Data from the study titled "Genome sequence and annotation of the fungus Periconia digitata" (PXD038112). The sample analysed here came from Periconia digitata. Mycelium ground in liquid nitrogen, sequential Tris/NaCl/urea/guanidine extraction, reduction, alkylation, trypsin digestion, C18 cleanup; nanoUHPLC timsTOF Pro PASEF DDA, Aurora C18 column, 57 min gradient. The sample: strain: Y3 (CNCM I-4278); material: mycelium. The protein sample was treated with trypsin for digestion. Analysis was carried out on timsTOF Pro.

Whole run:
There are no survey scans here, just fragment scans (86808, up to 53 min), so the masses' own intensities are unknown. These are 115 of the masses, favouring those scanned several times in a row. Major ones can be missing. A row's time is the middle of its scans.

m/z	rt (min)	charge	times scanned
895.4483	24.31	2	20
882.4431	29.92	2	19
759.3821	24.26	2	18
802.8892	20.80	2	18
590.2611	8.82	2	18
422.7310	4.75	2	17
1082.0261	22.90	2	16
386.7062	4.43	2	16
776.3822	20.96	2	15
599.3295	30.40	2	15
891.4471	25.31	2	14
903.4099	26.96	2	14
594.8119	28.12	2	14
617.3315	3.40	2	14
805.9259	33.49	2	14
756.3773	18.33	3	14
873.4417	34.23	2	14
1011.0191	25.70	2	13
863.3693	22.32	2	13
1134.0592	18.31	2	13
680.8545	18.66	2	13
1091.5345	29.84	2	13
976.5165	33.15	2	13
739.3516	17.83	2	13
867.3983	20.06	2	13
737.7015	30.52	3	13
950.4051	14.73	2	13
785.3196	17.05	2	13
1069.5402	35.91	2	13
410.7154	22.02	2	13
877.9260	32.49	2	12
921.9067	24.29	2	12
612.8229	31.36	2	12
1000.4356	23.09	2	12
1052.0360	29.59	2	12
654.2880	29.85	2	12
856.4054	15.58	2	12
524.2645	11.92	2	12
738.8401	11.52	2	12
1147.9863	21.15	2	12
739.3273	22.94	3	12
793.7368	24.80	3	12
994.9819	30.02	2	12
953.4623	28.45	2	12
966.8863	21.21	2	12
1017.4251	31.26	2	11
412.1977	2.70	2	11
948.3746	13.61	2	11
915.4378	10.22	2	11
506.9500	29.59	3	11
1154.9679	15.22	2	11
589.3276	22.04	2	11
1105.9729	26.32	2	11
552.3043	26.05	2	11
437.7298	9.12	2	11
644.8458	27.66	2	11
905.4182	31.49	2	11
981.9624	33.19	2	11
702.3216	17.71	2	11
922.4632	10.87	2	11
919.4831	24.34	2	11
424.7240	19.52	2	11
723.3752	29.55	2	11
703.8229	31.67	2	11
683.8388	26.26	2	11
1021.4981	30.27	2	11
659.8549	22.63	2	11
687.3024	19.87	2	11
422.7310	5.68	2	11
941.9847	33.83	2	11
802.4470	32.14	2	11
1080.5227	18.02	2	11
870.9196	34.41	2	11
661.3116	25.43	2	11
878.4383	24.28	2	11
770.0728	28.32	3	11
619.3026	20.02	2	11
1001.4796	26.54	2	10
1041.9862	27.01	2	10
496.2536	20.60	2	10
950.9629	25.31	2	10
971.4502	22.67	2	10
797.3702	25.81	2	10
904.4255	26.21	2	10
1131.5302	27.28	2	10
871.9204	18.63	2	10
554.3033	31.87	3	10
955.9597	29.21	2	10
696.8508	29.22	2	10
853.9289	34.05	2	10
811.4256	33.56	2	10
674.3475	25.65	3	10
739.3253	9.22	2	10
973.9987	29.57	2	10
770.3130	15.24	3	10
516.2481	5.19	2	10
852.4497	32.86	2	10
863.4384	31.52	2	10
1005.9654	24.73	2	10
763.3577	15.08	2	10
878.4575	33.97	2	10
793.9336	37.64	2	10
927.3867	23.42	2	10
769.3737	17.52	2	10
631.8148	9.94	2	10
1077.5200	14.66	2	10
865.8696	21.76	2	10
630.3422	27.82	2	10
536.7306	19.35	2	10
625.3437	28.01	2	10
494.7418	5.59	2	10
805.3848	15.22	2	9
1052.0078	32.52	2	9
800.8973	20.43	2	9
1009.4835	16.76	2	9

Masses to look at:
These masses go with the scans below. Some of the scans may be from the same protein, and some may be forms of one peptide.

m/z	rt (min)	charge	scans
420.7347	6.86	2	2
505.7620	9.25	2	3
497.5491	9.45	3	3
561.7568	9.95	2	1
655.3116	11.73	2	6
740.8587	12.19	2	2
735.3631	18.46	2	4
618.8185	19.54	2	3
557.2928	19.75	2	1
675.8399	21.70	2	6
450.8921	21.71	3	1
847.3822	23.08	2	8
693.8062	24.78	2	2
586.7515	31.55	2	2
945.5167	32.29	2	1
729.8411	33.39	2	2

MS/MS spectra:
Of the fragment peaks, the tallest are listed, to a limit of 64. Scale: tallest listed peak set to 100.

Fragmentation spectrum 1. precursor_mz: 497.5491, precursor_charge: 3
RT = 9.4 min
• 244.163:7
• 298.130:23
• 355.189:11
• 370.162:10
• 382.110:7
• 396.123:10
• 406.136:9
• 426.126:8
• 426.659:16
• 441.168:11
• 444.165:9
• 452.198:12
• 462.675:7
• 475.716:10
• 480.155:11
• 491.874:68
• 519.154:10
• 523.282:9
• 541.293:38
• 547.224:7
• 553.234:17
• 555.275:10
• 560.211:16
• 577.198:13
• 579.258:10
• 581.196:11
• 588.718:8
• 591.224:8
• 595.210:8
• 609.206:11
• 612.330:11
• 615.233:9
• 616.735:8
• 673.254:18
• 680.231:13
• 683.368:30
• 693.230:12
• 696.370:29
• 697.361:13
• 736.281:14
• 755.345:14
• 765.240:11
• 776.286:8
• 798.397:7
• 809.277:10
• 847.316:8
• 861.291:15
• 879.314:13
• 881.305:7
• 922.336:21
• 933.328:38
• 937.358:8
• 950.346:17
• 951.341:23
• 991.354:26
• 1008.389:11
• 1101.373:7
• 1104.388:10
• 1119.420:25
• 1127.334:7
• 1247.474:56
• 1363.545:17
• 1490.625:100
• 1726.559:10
Match: KEEPAAEAAPAEPK and an iron(III) ion in place of three protons (+52.911 Da), position not fixed by the fragments
Confidence: about even, 40%
Other contenders: none
Protein: 14-3-3 domain-containing protein (PDIGIT_LOCUS12876, A0A9W4UN16), if the peptide is right
Fragment annotation:
244.163  y2+
355.189  y3-H2O+
370.162  b3-NH3+
396.123  b7-NH3++
491.874  parent-NH3+++
523.282  y5-H2O+
541.293  y5+
555.275  b5+
612.330  y6+
615.233  b12-H2O++
673.254  y13-NH3++
683.368  y7+
847.316  y8-H2O+
861.291  b8-H2O+
879.314  b8+
933.328  b9-NH3+
950.346  b9+
1247.474  b12+
1490.625  parent+

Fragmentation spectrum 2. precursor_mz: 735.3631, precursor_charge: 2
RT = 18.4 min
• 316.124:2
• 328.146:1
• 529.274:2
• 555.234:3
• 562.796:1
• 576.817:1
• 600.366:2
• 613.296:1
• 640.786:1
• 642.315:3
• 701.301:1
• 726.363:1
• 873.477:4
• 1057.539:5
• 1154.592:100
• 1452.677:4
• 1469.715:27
Match: WEPPSGTDPDKLK
Confidence: highly likely, 90%
Other contenders: none
Protein: Peptidyl-prolyl cis-trans isomerase (PDIGIT_LOCUS10497, A0A9W4XQX0)
Fragment annotation:
316.124  b2+
529.274  y10++
555.234  int(PPSGTD)
600.366  y5+
642.315  y12++
726.363  parent-H2O++
1057.539  y10+
1154.592  y11+
1469.715  parent+

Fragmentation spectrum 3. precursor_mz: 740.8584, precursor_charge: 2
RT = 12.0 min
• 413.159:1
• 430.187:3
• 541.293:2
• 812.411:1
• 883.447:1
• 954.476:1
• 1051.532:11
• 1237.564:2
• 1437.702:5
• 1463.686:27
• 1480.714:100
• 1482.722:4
Match: [Carbamyl]-KEEPAAEAAPAEPK
Confidence: less likely, 35%
Other contenders: none
Protein: 14-3-3 domain-containing protein (PDIGIT_LOCUS12876, A0A9W4UN16), if the peptide is right
Fragment annotation:
413.159  b3-NH3+
430.187  b3+
541.293  y5+
812.411  y8+
883.447  y9+
954.476  y10+
1051.532  y11+
1237.564  b12+
1480.714  parent+

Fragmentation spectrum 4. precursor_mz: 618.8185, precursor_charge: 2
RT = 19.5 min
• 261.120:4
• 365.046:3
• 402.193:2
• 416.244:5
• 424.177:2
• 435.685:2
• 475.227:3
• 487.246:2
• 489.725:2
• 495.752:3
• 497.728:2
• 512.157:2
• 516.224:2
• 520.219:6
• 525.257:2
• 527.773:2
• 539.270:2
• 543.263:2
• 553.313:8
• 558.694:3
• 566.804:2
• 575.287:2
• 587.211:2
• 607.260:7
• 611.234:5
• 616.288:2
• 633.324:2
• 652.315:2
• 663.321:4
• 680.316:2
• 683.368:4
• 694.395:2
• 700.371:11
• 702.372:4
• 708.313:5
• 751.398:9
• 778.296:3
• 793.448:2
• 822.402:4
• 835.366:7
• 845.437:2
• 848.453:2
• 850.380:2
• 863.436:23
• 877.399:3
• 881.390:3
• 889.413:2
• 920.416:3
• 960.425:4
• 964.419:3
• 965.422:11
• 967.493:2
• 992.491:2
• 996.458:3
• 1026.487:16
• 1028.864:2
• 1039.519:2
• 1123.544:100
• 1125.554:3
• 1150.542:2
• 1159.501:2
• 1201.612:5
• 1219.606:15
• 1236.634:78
Match: LPYYFHPATK
Confidence: almost certain, 99%
Other contenders: none
Protein: Peptidyl-prolyl cis-trans isomerase (PDIGIT_LOCUS10497, A0A9W4XQX0)
Fragment annotation:
402.193  b6-H2O++
416.244  y4+
553.313  y5+
700.371  y6+
845.437  y7-H2O+
863.436  y7+
1026.487  y8+
1123.544  y9+
1236.634  parent+

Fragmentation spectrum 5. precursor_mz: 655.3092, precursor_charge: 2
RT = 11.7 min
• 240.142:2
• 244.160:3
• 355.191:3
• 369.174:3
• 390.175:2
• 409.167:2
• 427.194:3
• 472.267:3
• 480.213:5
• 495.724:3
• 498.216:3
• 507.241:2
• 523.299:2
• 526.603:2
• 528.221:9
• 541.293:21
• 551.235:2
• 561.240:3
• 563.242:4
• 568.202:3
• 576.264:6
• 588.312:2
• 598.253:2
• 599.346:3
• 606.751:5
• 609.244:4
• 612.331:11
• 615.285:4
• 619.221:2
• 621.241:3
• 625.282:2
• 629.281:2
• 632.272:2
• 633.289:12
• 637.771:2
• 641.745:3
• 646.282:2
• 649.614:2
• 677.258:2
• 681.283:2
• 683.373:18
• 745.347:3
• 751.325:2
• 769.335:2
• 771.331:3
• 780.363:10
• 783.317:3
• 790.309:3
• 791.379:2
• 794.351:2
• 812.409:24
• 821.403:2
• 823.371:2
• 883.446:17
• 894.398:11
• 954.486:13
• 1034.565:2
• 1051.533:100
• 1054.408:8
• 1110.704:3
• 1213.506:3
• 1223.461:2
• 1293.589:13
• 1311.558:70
Match: EEPAAEAAPAEPK
Confidence: almost certain, 99%
Other contenders: none
Protein: 14-3-3 domain-containing protein (PDIGIT_LOCUS12876, A0A9W4UN16)
Fragment annotation:
244.160  y2+
355.191  y3-H2O+
369.174  int(EPAA)
409.167  b4-H2O+
498.216  b5+
541.293  y5+
609.244  b6-H2O+
612.331  y6+
683.373  y7+
751.325  b8-H2O+
769.335  b8+
812.409  y8+
883.446  y9+
954.486  y10+
1051.533  y11+

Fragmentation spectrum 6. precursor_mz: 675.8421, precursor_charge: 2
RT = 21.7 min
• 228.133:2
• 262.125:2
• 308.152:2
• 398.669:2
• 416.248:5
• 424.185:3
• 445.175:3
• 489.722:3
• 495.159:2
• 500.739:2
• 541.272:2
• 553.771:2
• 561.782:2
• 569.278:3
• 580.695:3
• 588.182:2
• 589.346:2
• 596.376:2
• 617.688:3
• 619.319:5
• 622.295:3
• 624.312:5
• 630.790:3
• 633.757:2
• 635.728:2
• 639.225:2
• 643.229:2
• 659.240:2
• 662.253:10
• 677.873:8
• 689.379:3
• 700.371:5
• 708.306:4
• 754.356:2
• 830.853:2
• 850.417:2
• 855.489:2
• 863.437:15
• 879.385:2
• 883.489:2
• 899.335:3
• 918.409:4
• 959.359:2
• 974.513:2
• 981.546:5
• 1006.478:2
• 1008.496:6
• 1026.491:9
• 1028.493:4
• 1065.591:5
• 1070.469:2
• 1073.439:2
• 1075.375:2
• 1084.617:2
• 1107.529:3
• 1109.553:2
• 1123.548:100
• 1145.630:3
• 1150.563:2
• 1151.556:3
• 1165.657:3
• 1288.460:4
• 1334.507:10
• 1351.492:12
Against scan 4, this peptide measures about 114.05 Da heavier. The peaks in common include scan 4's y4+, y6+, y7+, y8+ and y9+.
Match: NLPYYFHPATK
Confidence: almost certain, 99%
Other contenders: none
Protein: Peptidyl-prolyl cis-trans isomerase (PDIGIT_LOCUS10497, A0A9W4XQX0)
Fragment annotation:
228.133  b2+
416.248  y4+
424.185  int(PYY)
553.771  y9-NH3++
700.371  y6+
708.306  int(PYYFH)
863.437  y7+
918.409  b7-NH3+
1008.496  y8-H2O+
1026.491  y8+
1123.548  y9+

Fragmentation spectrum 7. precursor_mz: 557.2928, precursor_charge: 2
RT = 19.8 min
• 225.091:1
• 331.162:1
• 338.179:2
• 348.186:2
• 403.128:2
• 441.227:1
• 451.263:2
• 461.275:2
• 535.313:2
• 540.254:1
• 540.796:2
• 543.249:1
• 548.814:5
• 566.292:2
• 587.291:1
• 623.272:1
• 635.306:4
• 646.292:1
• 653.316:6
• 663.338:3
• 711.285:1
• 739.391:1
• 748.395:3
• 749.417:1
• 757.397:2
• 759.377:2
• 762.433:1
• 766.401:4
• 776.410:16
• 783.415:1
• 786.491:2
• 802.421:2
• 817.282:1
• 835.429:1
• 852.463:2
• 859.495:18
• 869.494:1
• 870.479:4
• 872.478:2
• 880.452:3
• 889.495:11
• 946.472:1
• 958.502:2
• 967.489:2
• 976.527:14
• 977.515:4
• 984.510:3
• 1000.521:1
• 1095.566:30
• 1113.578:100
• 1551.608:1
Match: HSILDSINSK
Confidence: almost certain, 99%
Other contenders: none
Protein: Uncharacterized protein (PDIGIT_LOCUS11983, A0A9W4UPP1)
Fragment annotation:
331.162  y3-NH3+
338.179  b3+
348.186  y3+
451.263  b4+
461.275  y4+
566.292  b5+
635.306  b6-H2O+
646.292  y6-NH3+
653.316  b6+
663.338  y6+
748.395  b7-H2O+
759.377  y7-NH3+
766.401  b7+
776.410  y7+
872.478  y8-NH3+
880.452  b8+
889.495  y8+
958.502  y9-H2O+
967.489  b9+
976.527  y9+
1113.578  parent+

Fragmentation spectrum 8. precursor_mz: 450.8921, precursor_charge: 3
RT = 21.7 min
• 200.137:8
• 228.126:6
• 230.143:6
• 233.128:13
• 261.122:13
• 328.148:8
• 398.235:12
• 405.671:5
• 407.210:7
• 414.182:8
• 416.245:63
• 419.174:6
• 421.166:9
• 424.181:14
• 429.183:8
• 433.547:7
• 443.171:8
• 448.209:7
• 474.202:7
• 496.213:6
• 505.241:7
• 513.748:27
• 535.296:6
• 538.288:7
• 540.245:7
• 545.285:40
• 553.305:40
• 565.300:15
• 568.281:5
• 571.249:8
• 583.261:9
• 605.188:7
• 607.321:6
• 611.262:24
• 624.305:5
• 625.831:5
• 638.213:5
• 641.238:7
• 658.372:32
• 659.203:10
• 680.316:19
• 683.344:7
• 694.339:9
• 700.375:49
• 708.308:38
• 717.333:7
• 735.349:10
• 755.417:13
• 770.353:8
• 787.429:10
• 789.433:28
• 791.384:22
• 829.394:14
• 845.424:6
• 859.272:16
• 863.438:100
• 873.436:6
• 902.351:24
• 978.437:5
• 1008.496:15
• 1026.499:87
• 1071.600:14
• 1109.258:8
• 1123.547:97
The same neutral mass as scan 6, in a different charge state and at about the same time. Recurring here: scan 6's y4+, y6+, y7+, y8+ and y9+.
Match: NLPYYFHPATK
Confidence: almost certain, 99%
Other contenders: none
Protein: Peptidyl-prolyl cis-trans isomerase (PDIGIT_LOCUS10497, A0A9W4XQX0)
Fragment annotation:
200.137  a2+
233.128  int(PY-CO)
261.122  int(PY)
398.235  y4-H2O+
416.245  y4+
424.181  int(PYY)
474.202  int(YYF)
505.241  y8-NH3++
513.748  y8++
535.296  y5-H2O+
553.305  y5+
571.249  int(PYYF)
683.344  y6-NH3+
700.375  y6+
708.308  int(PYYFH)
845.424  y7-H2O+
863.438  y7+
1008.496  y8-H2O+
1026.499  y8+
1123.547  y9+

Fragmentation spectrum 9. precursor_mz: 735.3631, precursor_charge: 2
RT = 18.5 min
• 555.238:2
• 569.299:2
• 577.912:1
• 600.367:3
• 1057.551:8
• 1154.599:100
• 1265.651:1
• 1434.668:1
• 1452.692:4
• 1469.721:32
The same precursor as scan 2 and at about the same time. Recurring here: that scan's y5+, y10+ and y11+.
Match: WEPPSGTDPDKLK
Confidence: highly likely, 90%
Other contenders: none
Protein: Peptidyl-prolyl cis-trans isomerase (PDIGIT_LOCUS10497, A0A9W4XQX0)
Fragment annotation:
555.238  int(PPSGTD)
569.299  y11-NH3++
600.367  y5+
1057.551  y10+
1154.599  y11+
1265.651  y12-H2O+
1469.721  parent+

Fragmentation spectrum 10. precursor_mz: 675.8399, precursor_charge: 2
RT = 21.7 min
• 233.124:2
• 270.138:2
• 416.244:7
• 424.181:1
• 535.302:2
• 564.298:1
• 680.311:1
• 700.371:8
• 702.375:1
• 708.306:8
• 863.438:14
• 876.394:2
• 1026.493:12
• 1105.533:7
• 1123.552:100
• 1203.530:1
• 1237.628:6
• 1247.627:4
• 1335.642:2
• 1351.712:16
The same precursor as scan 6 and at about the same time. The peaks in common include that scan's y4+, y6+, y7+, y8+ and y9+.
Match: NLPYYFHPATK
Confidence: almost certain, 99%
Other contenders: none
Protein: Peptidyl-prolyl cis-trans isomerase (PDIGIT_LOCUS10497, A0A9W4XQX0)
Fragment annotation:
416.244  y4+
424.181  int(PYY)
535.302  y5-H2O+
700.371  y6+
708.306  int(PYYFH)
863.438  y7+
1026.493  y8+
1105.533  y9-H2O+
1123.552  y9+

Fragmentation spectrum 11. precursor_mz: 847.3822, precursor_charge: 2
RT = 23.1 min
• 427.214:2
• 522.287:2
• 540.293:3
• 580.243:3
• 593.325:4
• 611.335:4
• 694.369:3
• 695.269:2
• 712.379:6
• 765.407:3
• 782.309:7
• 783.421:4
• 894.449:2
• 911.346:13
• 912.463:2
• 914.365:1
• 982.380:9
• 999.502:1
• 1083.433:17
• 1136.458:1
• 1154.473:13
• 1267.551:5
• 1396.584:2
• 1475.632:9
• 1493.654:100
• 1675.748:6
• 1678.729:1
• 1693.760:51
Match: SLPELATAESDC[Carbamidomethyl]SSAR
Confidence: almost certain, 99%
Other contenders: none
Protein: Peptidyl-prolyl cis-trans isomerase (PDIGIT_LOCUS10497, A0A9W4XQX0)
Fragment annotation:
427.214  b4+
522.287  b5-H2O+
540.293  b5+
580.243  y5+
593.325  b6-H2O+
611.335  b6+
694.369  b7-H2O+
695.269  y6+
712.379  b7+
765.407  b8-H2O+
782.309  y7+
783.421  b8+
894.449  b9-H2O+
911.346  y8+
912.463  b9+
982.380  y9+
999.502  b10+
1083.433  y10+
1136.458  y11-H2O+
1154.473  y11+
1267.551  y12+
1396.584  y13+
1475.632  y14-H2O+
1493.654  y14+
1693.760  parent+

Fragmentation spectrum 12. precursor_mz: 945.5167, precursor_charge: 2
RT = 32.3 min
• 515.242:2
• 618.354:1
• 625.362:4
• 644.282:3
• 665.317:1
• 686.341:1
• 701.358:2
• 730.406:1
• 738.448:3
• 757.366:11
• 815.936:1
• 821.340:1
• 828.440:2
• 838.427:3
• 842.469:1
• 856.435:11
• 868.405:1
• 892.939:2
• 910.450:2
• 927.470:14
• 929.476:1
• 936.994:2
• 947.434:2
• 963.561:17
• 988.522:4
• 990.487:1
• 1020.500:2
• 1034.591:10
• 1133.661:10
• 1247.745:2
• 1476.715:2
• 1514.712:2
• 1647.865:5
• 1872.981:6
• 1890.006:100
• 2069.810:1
Match: IEASGGEIVAPQLPIGNPK
Confidence: highly likely, 90%
Other contenders: none
Protein: Uncharacterized protein (PDIGIT_LOCUS11983, A0A9W4UPP1)
Fragment annotation:
515.242  b6+
625.362  y6+
644.282  b7+
738.448  y7+
757.366  b8+
815.936  y17-NH3++
828.440  a9+
838.427  b9-H2O+
856.435  b9+
927.470  b10+
936.994  parent-NH3++
963.561  y9+
1034.591  y10+
1133.661  y11+

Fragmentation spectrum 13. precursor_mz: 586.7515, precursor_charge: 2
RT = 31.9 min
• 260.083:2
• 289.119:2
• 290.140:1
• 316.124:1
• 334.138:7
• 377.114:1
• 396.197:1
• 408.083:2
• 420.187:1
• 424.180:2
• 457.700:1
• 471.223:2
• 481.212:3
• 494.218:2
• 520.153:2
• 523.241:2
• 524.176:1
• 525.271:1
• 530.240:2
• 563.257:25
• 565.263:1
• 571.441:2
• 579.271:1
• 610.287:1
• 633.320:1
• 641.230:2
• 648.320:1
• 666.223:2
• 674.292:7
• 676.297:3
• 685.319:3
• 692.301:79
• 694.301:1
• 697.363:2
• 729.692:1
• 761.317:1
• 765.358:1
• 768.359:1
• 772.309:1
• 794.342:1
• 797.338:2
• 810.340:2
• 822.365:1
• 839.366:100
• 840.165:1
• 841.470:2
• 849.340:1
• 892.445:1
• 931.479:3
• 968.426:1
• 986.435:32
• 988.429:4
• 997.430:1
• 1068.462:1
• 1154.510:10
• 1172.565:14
Match: DAFFEC[Carbamidomethyl]LDR
Confidence: almost certain, 99%
Other contenders: none
Protein: Uncharacterized protein (PDIGIT_LOCUS11983, A0A9W4UPP1)
Fragment annotation:
316.124  b3-H2O+
334.138  b3+
420.187  y6++
563.257  y4+
674.292  y5-H2O+
692.301  y5+
839.366  y6+
968.426  y7-H2O+
986.435  y7+

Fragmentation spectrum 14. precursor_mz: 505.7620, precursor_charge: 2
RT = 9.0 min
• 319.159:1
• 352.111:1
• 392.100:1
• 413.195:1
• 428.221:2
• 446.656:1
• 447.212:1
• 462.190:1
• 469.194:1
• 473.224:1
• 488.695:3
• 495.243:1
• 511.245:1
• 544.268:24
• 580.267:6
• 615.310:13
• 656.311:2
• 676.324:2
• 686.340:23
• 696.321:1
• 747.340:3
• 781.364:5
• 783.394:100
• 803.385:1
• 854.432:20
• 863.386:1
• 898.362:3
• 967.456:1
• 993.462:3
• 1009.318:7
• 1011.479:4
Match: GVAPAAPQDGK
Confidence: almost certain, 99%
Other contenders: none
Protein: Peptidyl-prolyl cis-trans isomerase (PDIGIT_LOCUS10497, A0A9W4XQX0)
Fragment annotation:
319.159  y3+
447.212  y4+
544.268  y5+
580.267  int(PAAPQD)
615.310  y6+
686.340  y7+
783.394  y8+
854.432  y9+

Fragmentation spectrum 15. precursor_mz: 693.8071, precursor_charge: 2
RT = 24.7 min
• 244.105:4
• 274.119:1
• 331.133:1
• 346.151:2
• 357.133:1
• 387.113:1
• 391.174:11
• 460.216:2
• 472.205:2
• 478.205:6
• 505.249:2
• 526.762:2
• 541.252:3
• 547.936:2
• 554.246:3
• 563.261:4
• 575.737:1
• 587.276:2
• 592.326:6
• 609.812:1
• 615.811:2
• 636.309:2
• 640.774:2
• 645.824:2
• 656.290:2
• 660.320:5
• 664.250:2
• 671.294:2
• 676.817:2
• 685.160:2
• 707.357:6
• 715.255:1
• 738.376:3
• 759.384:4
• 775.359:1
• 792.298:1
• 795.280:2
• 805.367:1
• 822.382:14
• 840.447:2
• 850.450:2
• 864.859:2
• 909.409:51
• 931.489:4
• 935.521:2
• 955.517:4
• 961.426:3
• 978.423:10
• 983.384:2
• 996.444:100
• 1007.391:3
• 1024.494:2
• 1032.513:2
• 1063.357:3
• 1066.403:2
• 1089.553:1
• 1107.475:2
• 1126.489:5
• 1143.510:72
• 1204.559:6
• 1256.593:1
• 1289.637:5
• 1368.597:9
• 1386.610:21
Match: GWFSSDDSTTGVK
Confidence: almost certain, 99%
Other contenders: none
Protein: Uncharacterized protein (PDIGIT_LOCUS11983, A0A9W4UPP1)
Fragment annotation:
244.105  b2+
391.174  b3+
478.205  b4+
563.261  y11-H2O++
592.326  y6+
656.290  y12-H2O++
707.357  y7+
795.280  b7+
822.382  y8+
909.409  y9+
978.423  y10-H2O+
996.444  y10+
1066.403  b10-H2O+
1126.489  y11-NH3+
1143.510  y11+
1386.610  parent+

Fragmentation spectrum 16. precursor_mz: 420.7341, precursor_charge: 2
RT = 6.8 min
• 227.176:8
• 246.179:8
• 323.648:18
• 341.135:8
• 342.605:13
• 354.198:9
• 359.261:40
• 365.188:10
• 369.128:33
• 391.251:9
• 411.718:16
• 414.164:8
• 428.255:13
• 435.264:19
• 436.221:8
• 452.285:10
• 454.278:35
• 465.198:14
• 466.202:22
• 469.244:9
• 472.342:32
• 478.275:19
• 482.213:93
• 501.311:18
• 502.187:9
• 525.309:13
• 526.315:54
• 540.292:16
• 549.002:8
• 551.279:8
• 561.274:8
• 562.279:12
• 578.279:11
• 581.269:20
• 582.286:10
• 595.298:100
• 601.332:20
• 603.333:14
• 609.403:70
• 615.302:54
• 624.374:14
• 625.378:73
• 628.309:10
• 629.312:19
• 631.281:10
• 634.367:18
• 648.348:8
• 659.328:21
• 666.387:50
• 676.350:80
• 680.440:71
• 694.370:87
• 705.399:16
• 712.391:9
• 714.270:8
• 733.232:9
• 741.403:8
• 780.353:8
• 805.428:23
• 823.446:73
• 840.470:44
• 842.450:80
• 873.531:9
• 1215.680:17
Match: C[Carbamidomethyl]AHLLVK
Confidence: almost certain, 99%
Other contenders: none
Protein: Peptidyl-prolyl cis-trans isomerase (PDIGIT_LOCUS10497, A0A9W4XQX0)
Fragment annotation:
246.179  y2+
341.135  a3+
359.261  y3+
369.128  b3+
435.264  int(AHLL)
472.342  y4+
482.213  b4+
595.298  b5+
609.403  y5+
676.350  b6-H2O+
680.440  y6+
694.370  b6+
840.470  parent+

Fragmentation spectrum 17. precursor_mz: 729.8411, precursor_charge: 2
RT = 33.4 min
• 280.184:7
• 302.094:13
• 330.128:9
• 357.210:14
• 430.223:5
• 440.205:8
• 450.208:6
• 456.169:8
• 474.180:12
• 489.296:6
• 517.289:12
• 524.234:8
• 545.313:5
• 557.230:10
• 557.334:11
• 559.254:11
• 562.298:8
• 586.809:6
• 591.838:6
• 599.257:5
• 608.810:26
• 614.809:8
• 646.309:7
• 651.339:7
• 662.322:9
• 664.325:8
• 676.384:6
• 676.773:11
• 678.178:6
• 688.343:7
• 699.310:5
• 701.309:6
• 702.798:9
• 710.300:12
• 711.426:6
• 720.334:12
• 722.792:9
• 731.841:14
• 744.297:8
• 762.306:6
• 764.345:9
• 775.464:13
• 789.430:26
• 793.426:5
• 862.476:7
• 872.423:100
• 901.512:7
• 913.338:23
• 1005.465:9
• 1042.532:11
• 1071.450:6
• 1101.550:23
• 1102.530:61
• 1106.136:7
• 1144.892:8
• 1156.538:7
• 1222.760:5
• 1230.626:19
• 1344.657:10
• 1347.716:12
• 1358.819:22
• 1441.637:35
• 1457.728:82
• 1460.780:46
Match: [Acetyl]-SAESGLPEGWEVR
Confidence: highly likely, 90%
Other contenders: none
Protein: Peptidyl-prolyl cis-trans isomerase (PDIGIT_LOCUS10497, A0A9W4XQX0)
Fragment annotation:
330.128  b3+
456.169  b5-H2O+
474.180  b5+
872.423  y7+
1042.532  y9+

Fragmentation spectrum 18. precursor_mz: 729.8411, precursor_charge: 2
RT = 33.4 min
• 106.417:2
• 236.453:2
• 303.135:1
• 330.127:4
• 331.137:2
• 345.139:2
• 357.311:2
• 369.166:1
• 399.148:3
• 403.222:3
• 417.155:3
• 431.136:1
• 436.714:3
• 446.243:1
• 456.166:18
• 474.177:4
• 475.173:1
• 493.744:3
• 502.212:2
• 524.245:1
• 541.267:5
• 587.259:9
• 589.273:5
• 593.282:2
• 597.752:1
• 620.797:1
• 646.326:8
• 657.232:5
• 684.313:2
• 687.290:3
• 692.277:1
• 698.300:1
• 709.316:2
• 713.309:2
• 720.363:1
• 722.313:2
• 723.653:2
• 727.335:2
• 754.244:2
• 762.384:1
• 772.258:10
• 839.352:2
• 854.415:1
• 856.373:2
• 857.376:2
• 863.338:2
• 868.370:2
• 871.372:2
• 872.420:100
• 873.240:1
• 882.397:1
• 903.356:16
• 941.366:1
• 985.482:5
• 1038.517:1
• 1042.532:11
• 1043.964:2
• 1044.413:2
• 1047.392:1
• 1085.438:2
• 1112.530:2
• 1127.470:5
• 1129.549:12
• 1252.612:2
Same precursor as scan 17 and at about the same time. The peaks in common include scan 17's b3+, b5+, y7+ and y9+.
Match: [Acetyl]-SAESGLPEGWEVR
Confidence: almost certain, 99%
Other contenders: none
Protein: Peptidyl-prolyl cis-trans isomerase (PDIGIT_LOCUS10497, A0A9W4XQX0)
Fragment annotation:
330.127  b3+
345.139  int(AESG)
399.148  b4-H2O+
403.222  y3+
417.155  b4+
436.714  y7++
456.166  b5-H2O+
474.177  b5+
587.259  b6+
620.797  y11-H2O++
646.326  y5+
684.313  b7+
854.415  y7-H2O+
872.420  y7+
985.482  y8+
1042.532  y9+
1112.530  y10-NH3+
1129.549  y10+

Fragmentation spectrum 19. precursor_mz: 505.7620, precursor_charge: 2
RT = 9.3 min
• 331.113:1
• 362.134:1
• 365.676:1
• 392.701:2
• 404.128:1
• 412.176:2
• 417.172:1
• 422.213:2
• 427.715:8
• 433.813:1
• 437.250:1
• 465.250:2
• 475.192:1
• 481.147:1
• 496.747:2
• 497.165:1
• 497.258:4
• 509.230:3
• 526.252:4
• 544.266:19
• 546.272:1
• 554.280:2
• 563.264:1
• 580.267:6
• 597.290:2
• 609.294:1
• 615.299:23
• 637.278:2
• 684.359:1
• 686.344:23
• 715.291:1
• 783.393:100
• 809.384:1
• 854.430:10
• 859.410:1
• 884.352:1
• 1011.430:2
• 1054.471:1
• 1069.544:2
The same precursor as scan 14 and at about the same time. Shared peaks include scan 14's y5+, y6+, y7+, y8+ and y9+.
Match: GVAPAAPQDGK
Confidence: almost certain, 99%
Other contenders: none
Protein: Peptidyl-prolyl cis-trans isomerase (PDIGIT_LOCUS10497, A0A9W4XQX0)
Fragment annotation:
412.176  int(APQD)
427.715  y9++
496.747  parent-H2O++
497.258  parent-NH3++
526.252  y5-H2O+
544.266  y5+
580.267  int(PAAPQD)
597.290  y6-H2O+
615.299  y6+
686.344  y7+
783.393  y8+
854.430  y9+

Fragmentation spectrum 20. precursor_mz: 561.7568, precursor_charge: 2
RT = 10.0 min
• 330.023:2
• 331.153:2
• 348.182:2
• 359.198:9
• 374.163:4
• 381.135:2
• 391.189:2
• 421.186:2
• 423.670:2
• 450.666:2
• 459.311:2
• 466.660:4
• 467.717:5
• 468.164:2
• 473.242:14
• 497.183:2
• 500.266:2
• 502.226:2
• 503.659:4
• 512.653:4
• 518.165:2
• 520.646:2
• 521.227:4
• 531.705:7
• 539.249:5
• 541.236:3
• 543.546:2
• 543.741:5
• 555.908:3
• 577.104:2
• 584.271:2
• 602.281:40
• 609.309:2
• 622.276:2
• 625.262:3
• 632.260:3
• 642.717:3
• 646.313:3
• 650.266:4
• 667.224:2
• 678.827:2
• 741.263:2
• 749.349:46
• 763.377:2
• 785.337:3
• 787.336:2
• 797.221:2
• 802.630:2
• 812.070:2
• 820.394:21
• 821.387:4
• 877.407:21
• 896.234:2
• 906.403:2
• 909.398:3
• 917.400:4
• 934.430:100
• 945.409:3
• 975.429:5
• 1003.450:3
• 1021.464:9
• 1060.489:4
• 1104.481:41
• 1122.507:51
Match: TSGGAFENPSR
Confidence: almost certain, 99%
Other contenders: none
Protein: Uncharacterized protein (PDIGIT_LOCUS11983, A0A9W4UPP1)
Fragment annotation:
359.198  y3+
374.163  b5+
467.717  y9++
473.242  y4+
502.226  y10-H2O++
521.227  b6+
584.271  y5-H2O+
602.281  y5+
622.276  a7+
632.260  b7-H2O+
650.266  b7+
749.349  y6+
820.394  y7+
877.407  y8+
917.400  y9-NH3+
934.430  y9+
1003.450  y10-H2O+
1021.464  y10+
1122.507  parent+

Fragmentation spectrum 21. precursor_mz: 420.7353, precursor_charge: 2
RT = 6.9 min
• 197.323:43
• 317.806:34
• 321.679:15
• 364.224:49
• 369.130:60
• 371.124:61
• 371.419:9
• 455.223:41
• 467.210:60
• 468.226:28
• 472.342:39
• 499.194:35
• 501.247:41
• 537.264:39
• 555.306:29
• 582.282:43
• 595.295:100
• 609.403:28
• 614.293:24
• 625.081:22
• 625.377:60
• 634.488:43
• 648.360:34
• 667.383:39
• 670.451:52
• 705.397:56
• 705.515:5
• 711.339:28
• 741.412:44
Same precursor as scan 16 and at about the same time. Shared peaks include that scan's b3+, b5+, y4+ and y5+.
Match: C[Carbamidomethyl]AHLLVK
Confidence: highly likely, 90%
Other contenders: none
Protein: Peptidyl-prolyl cis-trans isomerase (PDIGIT_LOCUS10497, A0A9W4XQX0)
Fragment annotation:
369.130  b3+
472.342  y4+
595.295  b5+
609.403  y5+

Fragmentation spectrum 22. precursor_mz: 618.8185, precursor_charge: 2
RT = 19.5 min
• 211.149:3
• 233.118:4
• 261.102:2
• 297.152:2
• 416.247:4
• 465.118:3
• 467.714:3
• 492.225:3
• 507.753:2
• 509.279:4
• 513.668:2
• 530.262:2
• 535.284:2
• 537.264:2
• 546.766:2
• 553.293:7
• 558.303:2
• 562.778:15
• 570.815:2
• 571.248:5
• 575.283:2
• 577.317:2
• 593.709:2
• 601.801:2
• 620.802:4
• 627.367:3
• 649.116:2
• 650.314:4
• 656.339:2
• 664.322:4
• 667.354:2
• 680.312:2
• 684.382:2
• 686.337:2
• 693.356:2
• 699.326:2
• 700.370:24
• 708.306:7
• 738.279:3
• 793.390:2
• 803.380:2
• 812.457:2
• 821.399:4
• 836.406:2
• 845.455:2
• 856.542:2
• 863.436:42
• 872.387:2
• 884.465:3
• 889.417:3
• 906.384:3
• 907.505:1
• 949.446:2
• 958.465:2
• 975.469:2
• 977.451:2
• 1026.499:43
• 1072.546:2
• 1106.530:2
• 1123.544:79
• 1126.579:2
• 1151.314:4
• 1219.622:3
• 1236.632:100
Same precursor as scan 4 and at about the same time. The peaks in common include that scan's y4+, y6+, y7+, y8+ and y9+.
Match: LPYYFHPATK
Confidence: almost certain, 98%
Other contenders: none
Protein: Peptidyl-prolyl cis-trans isomerase (PDIGIT_LOCUS10497, A0A9W4XQX0)
Fragment annotation:
416.247  y4+
535.284  y5-H2O+
537.264  b4+
571.248  int(PYYF)
700.370  y6+
708.306  int(PYYFH)
803.380  b6-H2O+
821.399  b6+
863.436  y7+
1026.499  y8+
1106.530  y9-NH3+
1123.544  y9+
1236.632  parent+

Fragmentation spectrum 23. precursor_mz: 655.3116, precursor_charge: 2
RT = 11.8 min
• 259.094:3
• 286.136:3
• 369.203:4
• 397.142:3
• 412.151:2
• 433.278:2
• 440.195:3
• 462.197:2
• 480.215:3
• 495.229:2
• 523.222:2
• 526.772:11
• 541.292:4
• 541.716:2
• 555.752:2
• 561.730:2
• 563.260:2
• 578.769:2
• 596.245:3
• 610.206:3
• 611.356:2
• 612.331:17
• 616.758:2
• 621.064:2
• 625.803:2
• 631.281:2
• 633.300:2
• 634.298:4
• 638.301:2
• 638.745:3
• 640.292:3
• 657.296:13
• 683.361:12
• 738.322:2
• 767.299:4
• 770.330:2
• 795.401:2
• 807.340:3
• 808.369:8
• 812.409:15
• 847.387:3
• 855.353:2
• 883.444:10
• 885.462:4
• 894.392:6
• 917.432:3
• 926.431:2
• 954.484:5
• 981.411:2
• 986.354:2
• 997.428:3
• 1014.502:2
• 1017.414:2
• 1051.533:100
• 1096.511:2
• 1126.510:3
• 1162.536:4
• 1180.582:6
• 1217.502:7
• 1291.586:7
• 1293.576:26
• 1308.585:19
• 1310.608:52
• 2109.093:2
Same precursor as scan 5 and at about the same time. Shared peaks include scan 5's y5+, y6+, y7+, y8+, y9+, y10+ and y11+.
Match: EEPAAEAAPAEPK
Confidence: almost certain, 99%
Other contenders: none
Protein: 14-3-3 domain-containing protein (PDIGIT_LOCUS12876, A0A9W4UN16)
Fragment annotation:
259.094  b2+
541.292  y5+
612.331  y6+
683.361  y7+
812.409  y8+
883.444  y9+
954.484  y10+
1051.533  y11+
1180.582  y12+

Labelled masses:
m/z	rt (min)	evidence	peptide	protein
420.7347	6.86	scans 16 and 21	C[Carbamidomethyl]AHLLVK	Peptidyl-prolyl cis-trans isomerase (A0A9W4XQX0)
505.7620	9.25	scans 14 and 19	GVAPAAPQDGK	Peptidyl-prolyl cis-trans isomerase (A0A9W4XQX0)
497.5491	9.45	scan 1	KEEPAAEAAPAEPK with an iron(III) ion in place of three protons (+52.911 Da) (unlocalised) (only a guess)	14-3-3 domain-containing protein (A0A9W4UN16), if the peptide is right
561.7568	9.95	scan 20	TSGGAFENPSR	Uncharacterized protein (A0A9W4UPP1)
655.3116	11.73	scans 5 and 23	EEPAAEAAPAEPK	14-3-3 domain-containing protein (A0A9W4UN16)
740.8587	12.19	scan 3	[Carbamyl]-KEEPAAEAAPAEPK (only a guess)	14-3-3 domain-containing protein (A0A9W4UN16), if the peptide is right
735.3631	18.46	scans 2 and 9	WEPPSGTDPDKLK	Peptidyl-prolyl cis-trans isomerase (A0A9W4XQX0)
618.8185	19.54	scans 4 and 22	LPYYFHPATK	Peptidyl-prolyl cis-trans isomerase (A0A9W4XQX0)
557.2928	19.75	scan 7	HSILDSINSK	Uncharacterized protein (A0A9W4UPP1)
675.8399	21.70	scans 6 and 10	NLPYYFHPATK	Peptidyl-prolyl cis-trans isomerase (A0A9W4XQX0)
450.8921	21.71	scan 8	NLPYYFHPATK	Peptidyl-prolyl cis-trans isomerase (A0A9W4XQX0)
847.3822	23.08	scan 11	SLPELATAESDC[Carbamidomethyl]SSAR	Peptidyl-prolyl cis-trans isomerase (A0A9W4XQX0)
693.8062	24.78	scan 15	GWFSSDDSTTGVK	Uncharacterized protein (A0A9W4UPP1)
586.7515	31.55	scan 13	DAFFEC[Carbamidomethyl]LDR	Uncharacterized protein (A0A9W4UPP1)
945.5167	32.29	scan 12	IEASGGEIVAPQLPIGNPK	Uncharacterized protein (A0A9W4UPP1)
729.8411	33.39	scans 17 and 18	[Acetyl]-SAESGLPEGWEVR	Peptidyl-prolyl cis-trans isomerase (A0A9W4XQX0)

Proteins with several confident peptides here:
- Scans 2, 4, 6, 8, 9, 10, 11, 14, 16, 17, 18, 19, 21 and 22: 7 peptides of Peptidyl-prolyl cis-trans isomerase (PDIGIT_LOCUS10497, A0A9W4XQX0). These scans cover residues 2-14, 20-30, 34-46, 57-67, 70-76 and 121-136 of its 186 residues.
- Scans 7, 12, 13, 15 and 20: 5 peptides of Uncharacterized protein (PDIGIT_LOCUS11983, A0A9W4UPP1). These scans cover residues 2-14, 16-26, 37-55 and 101-119 of its 119 residues.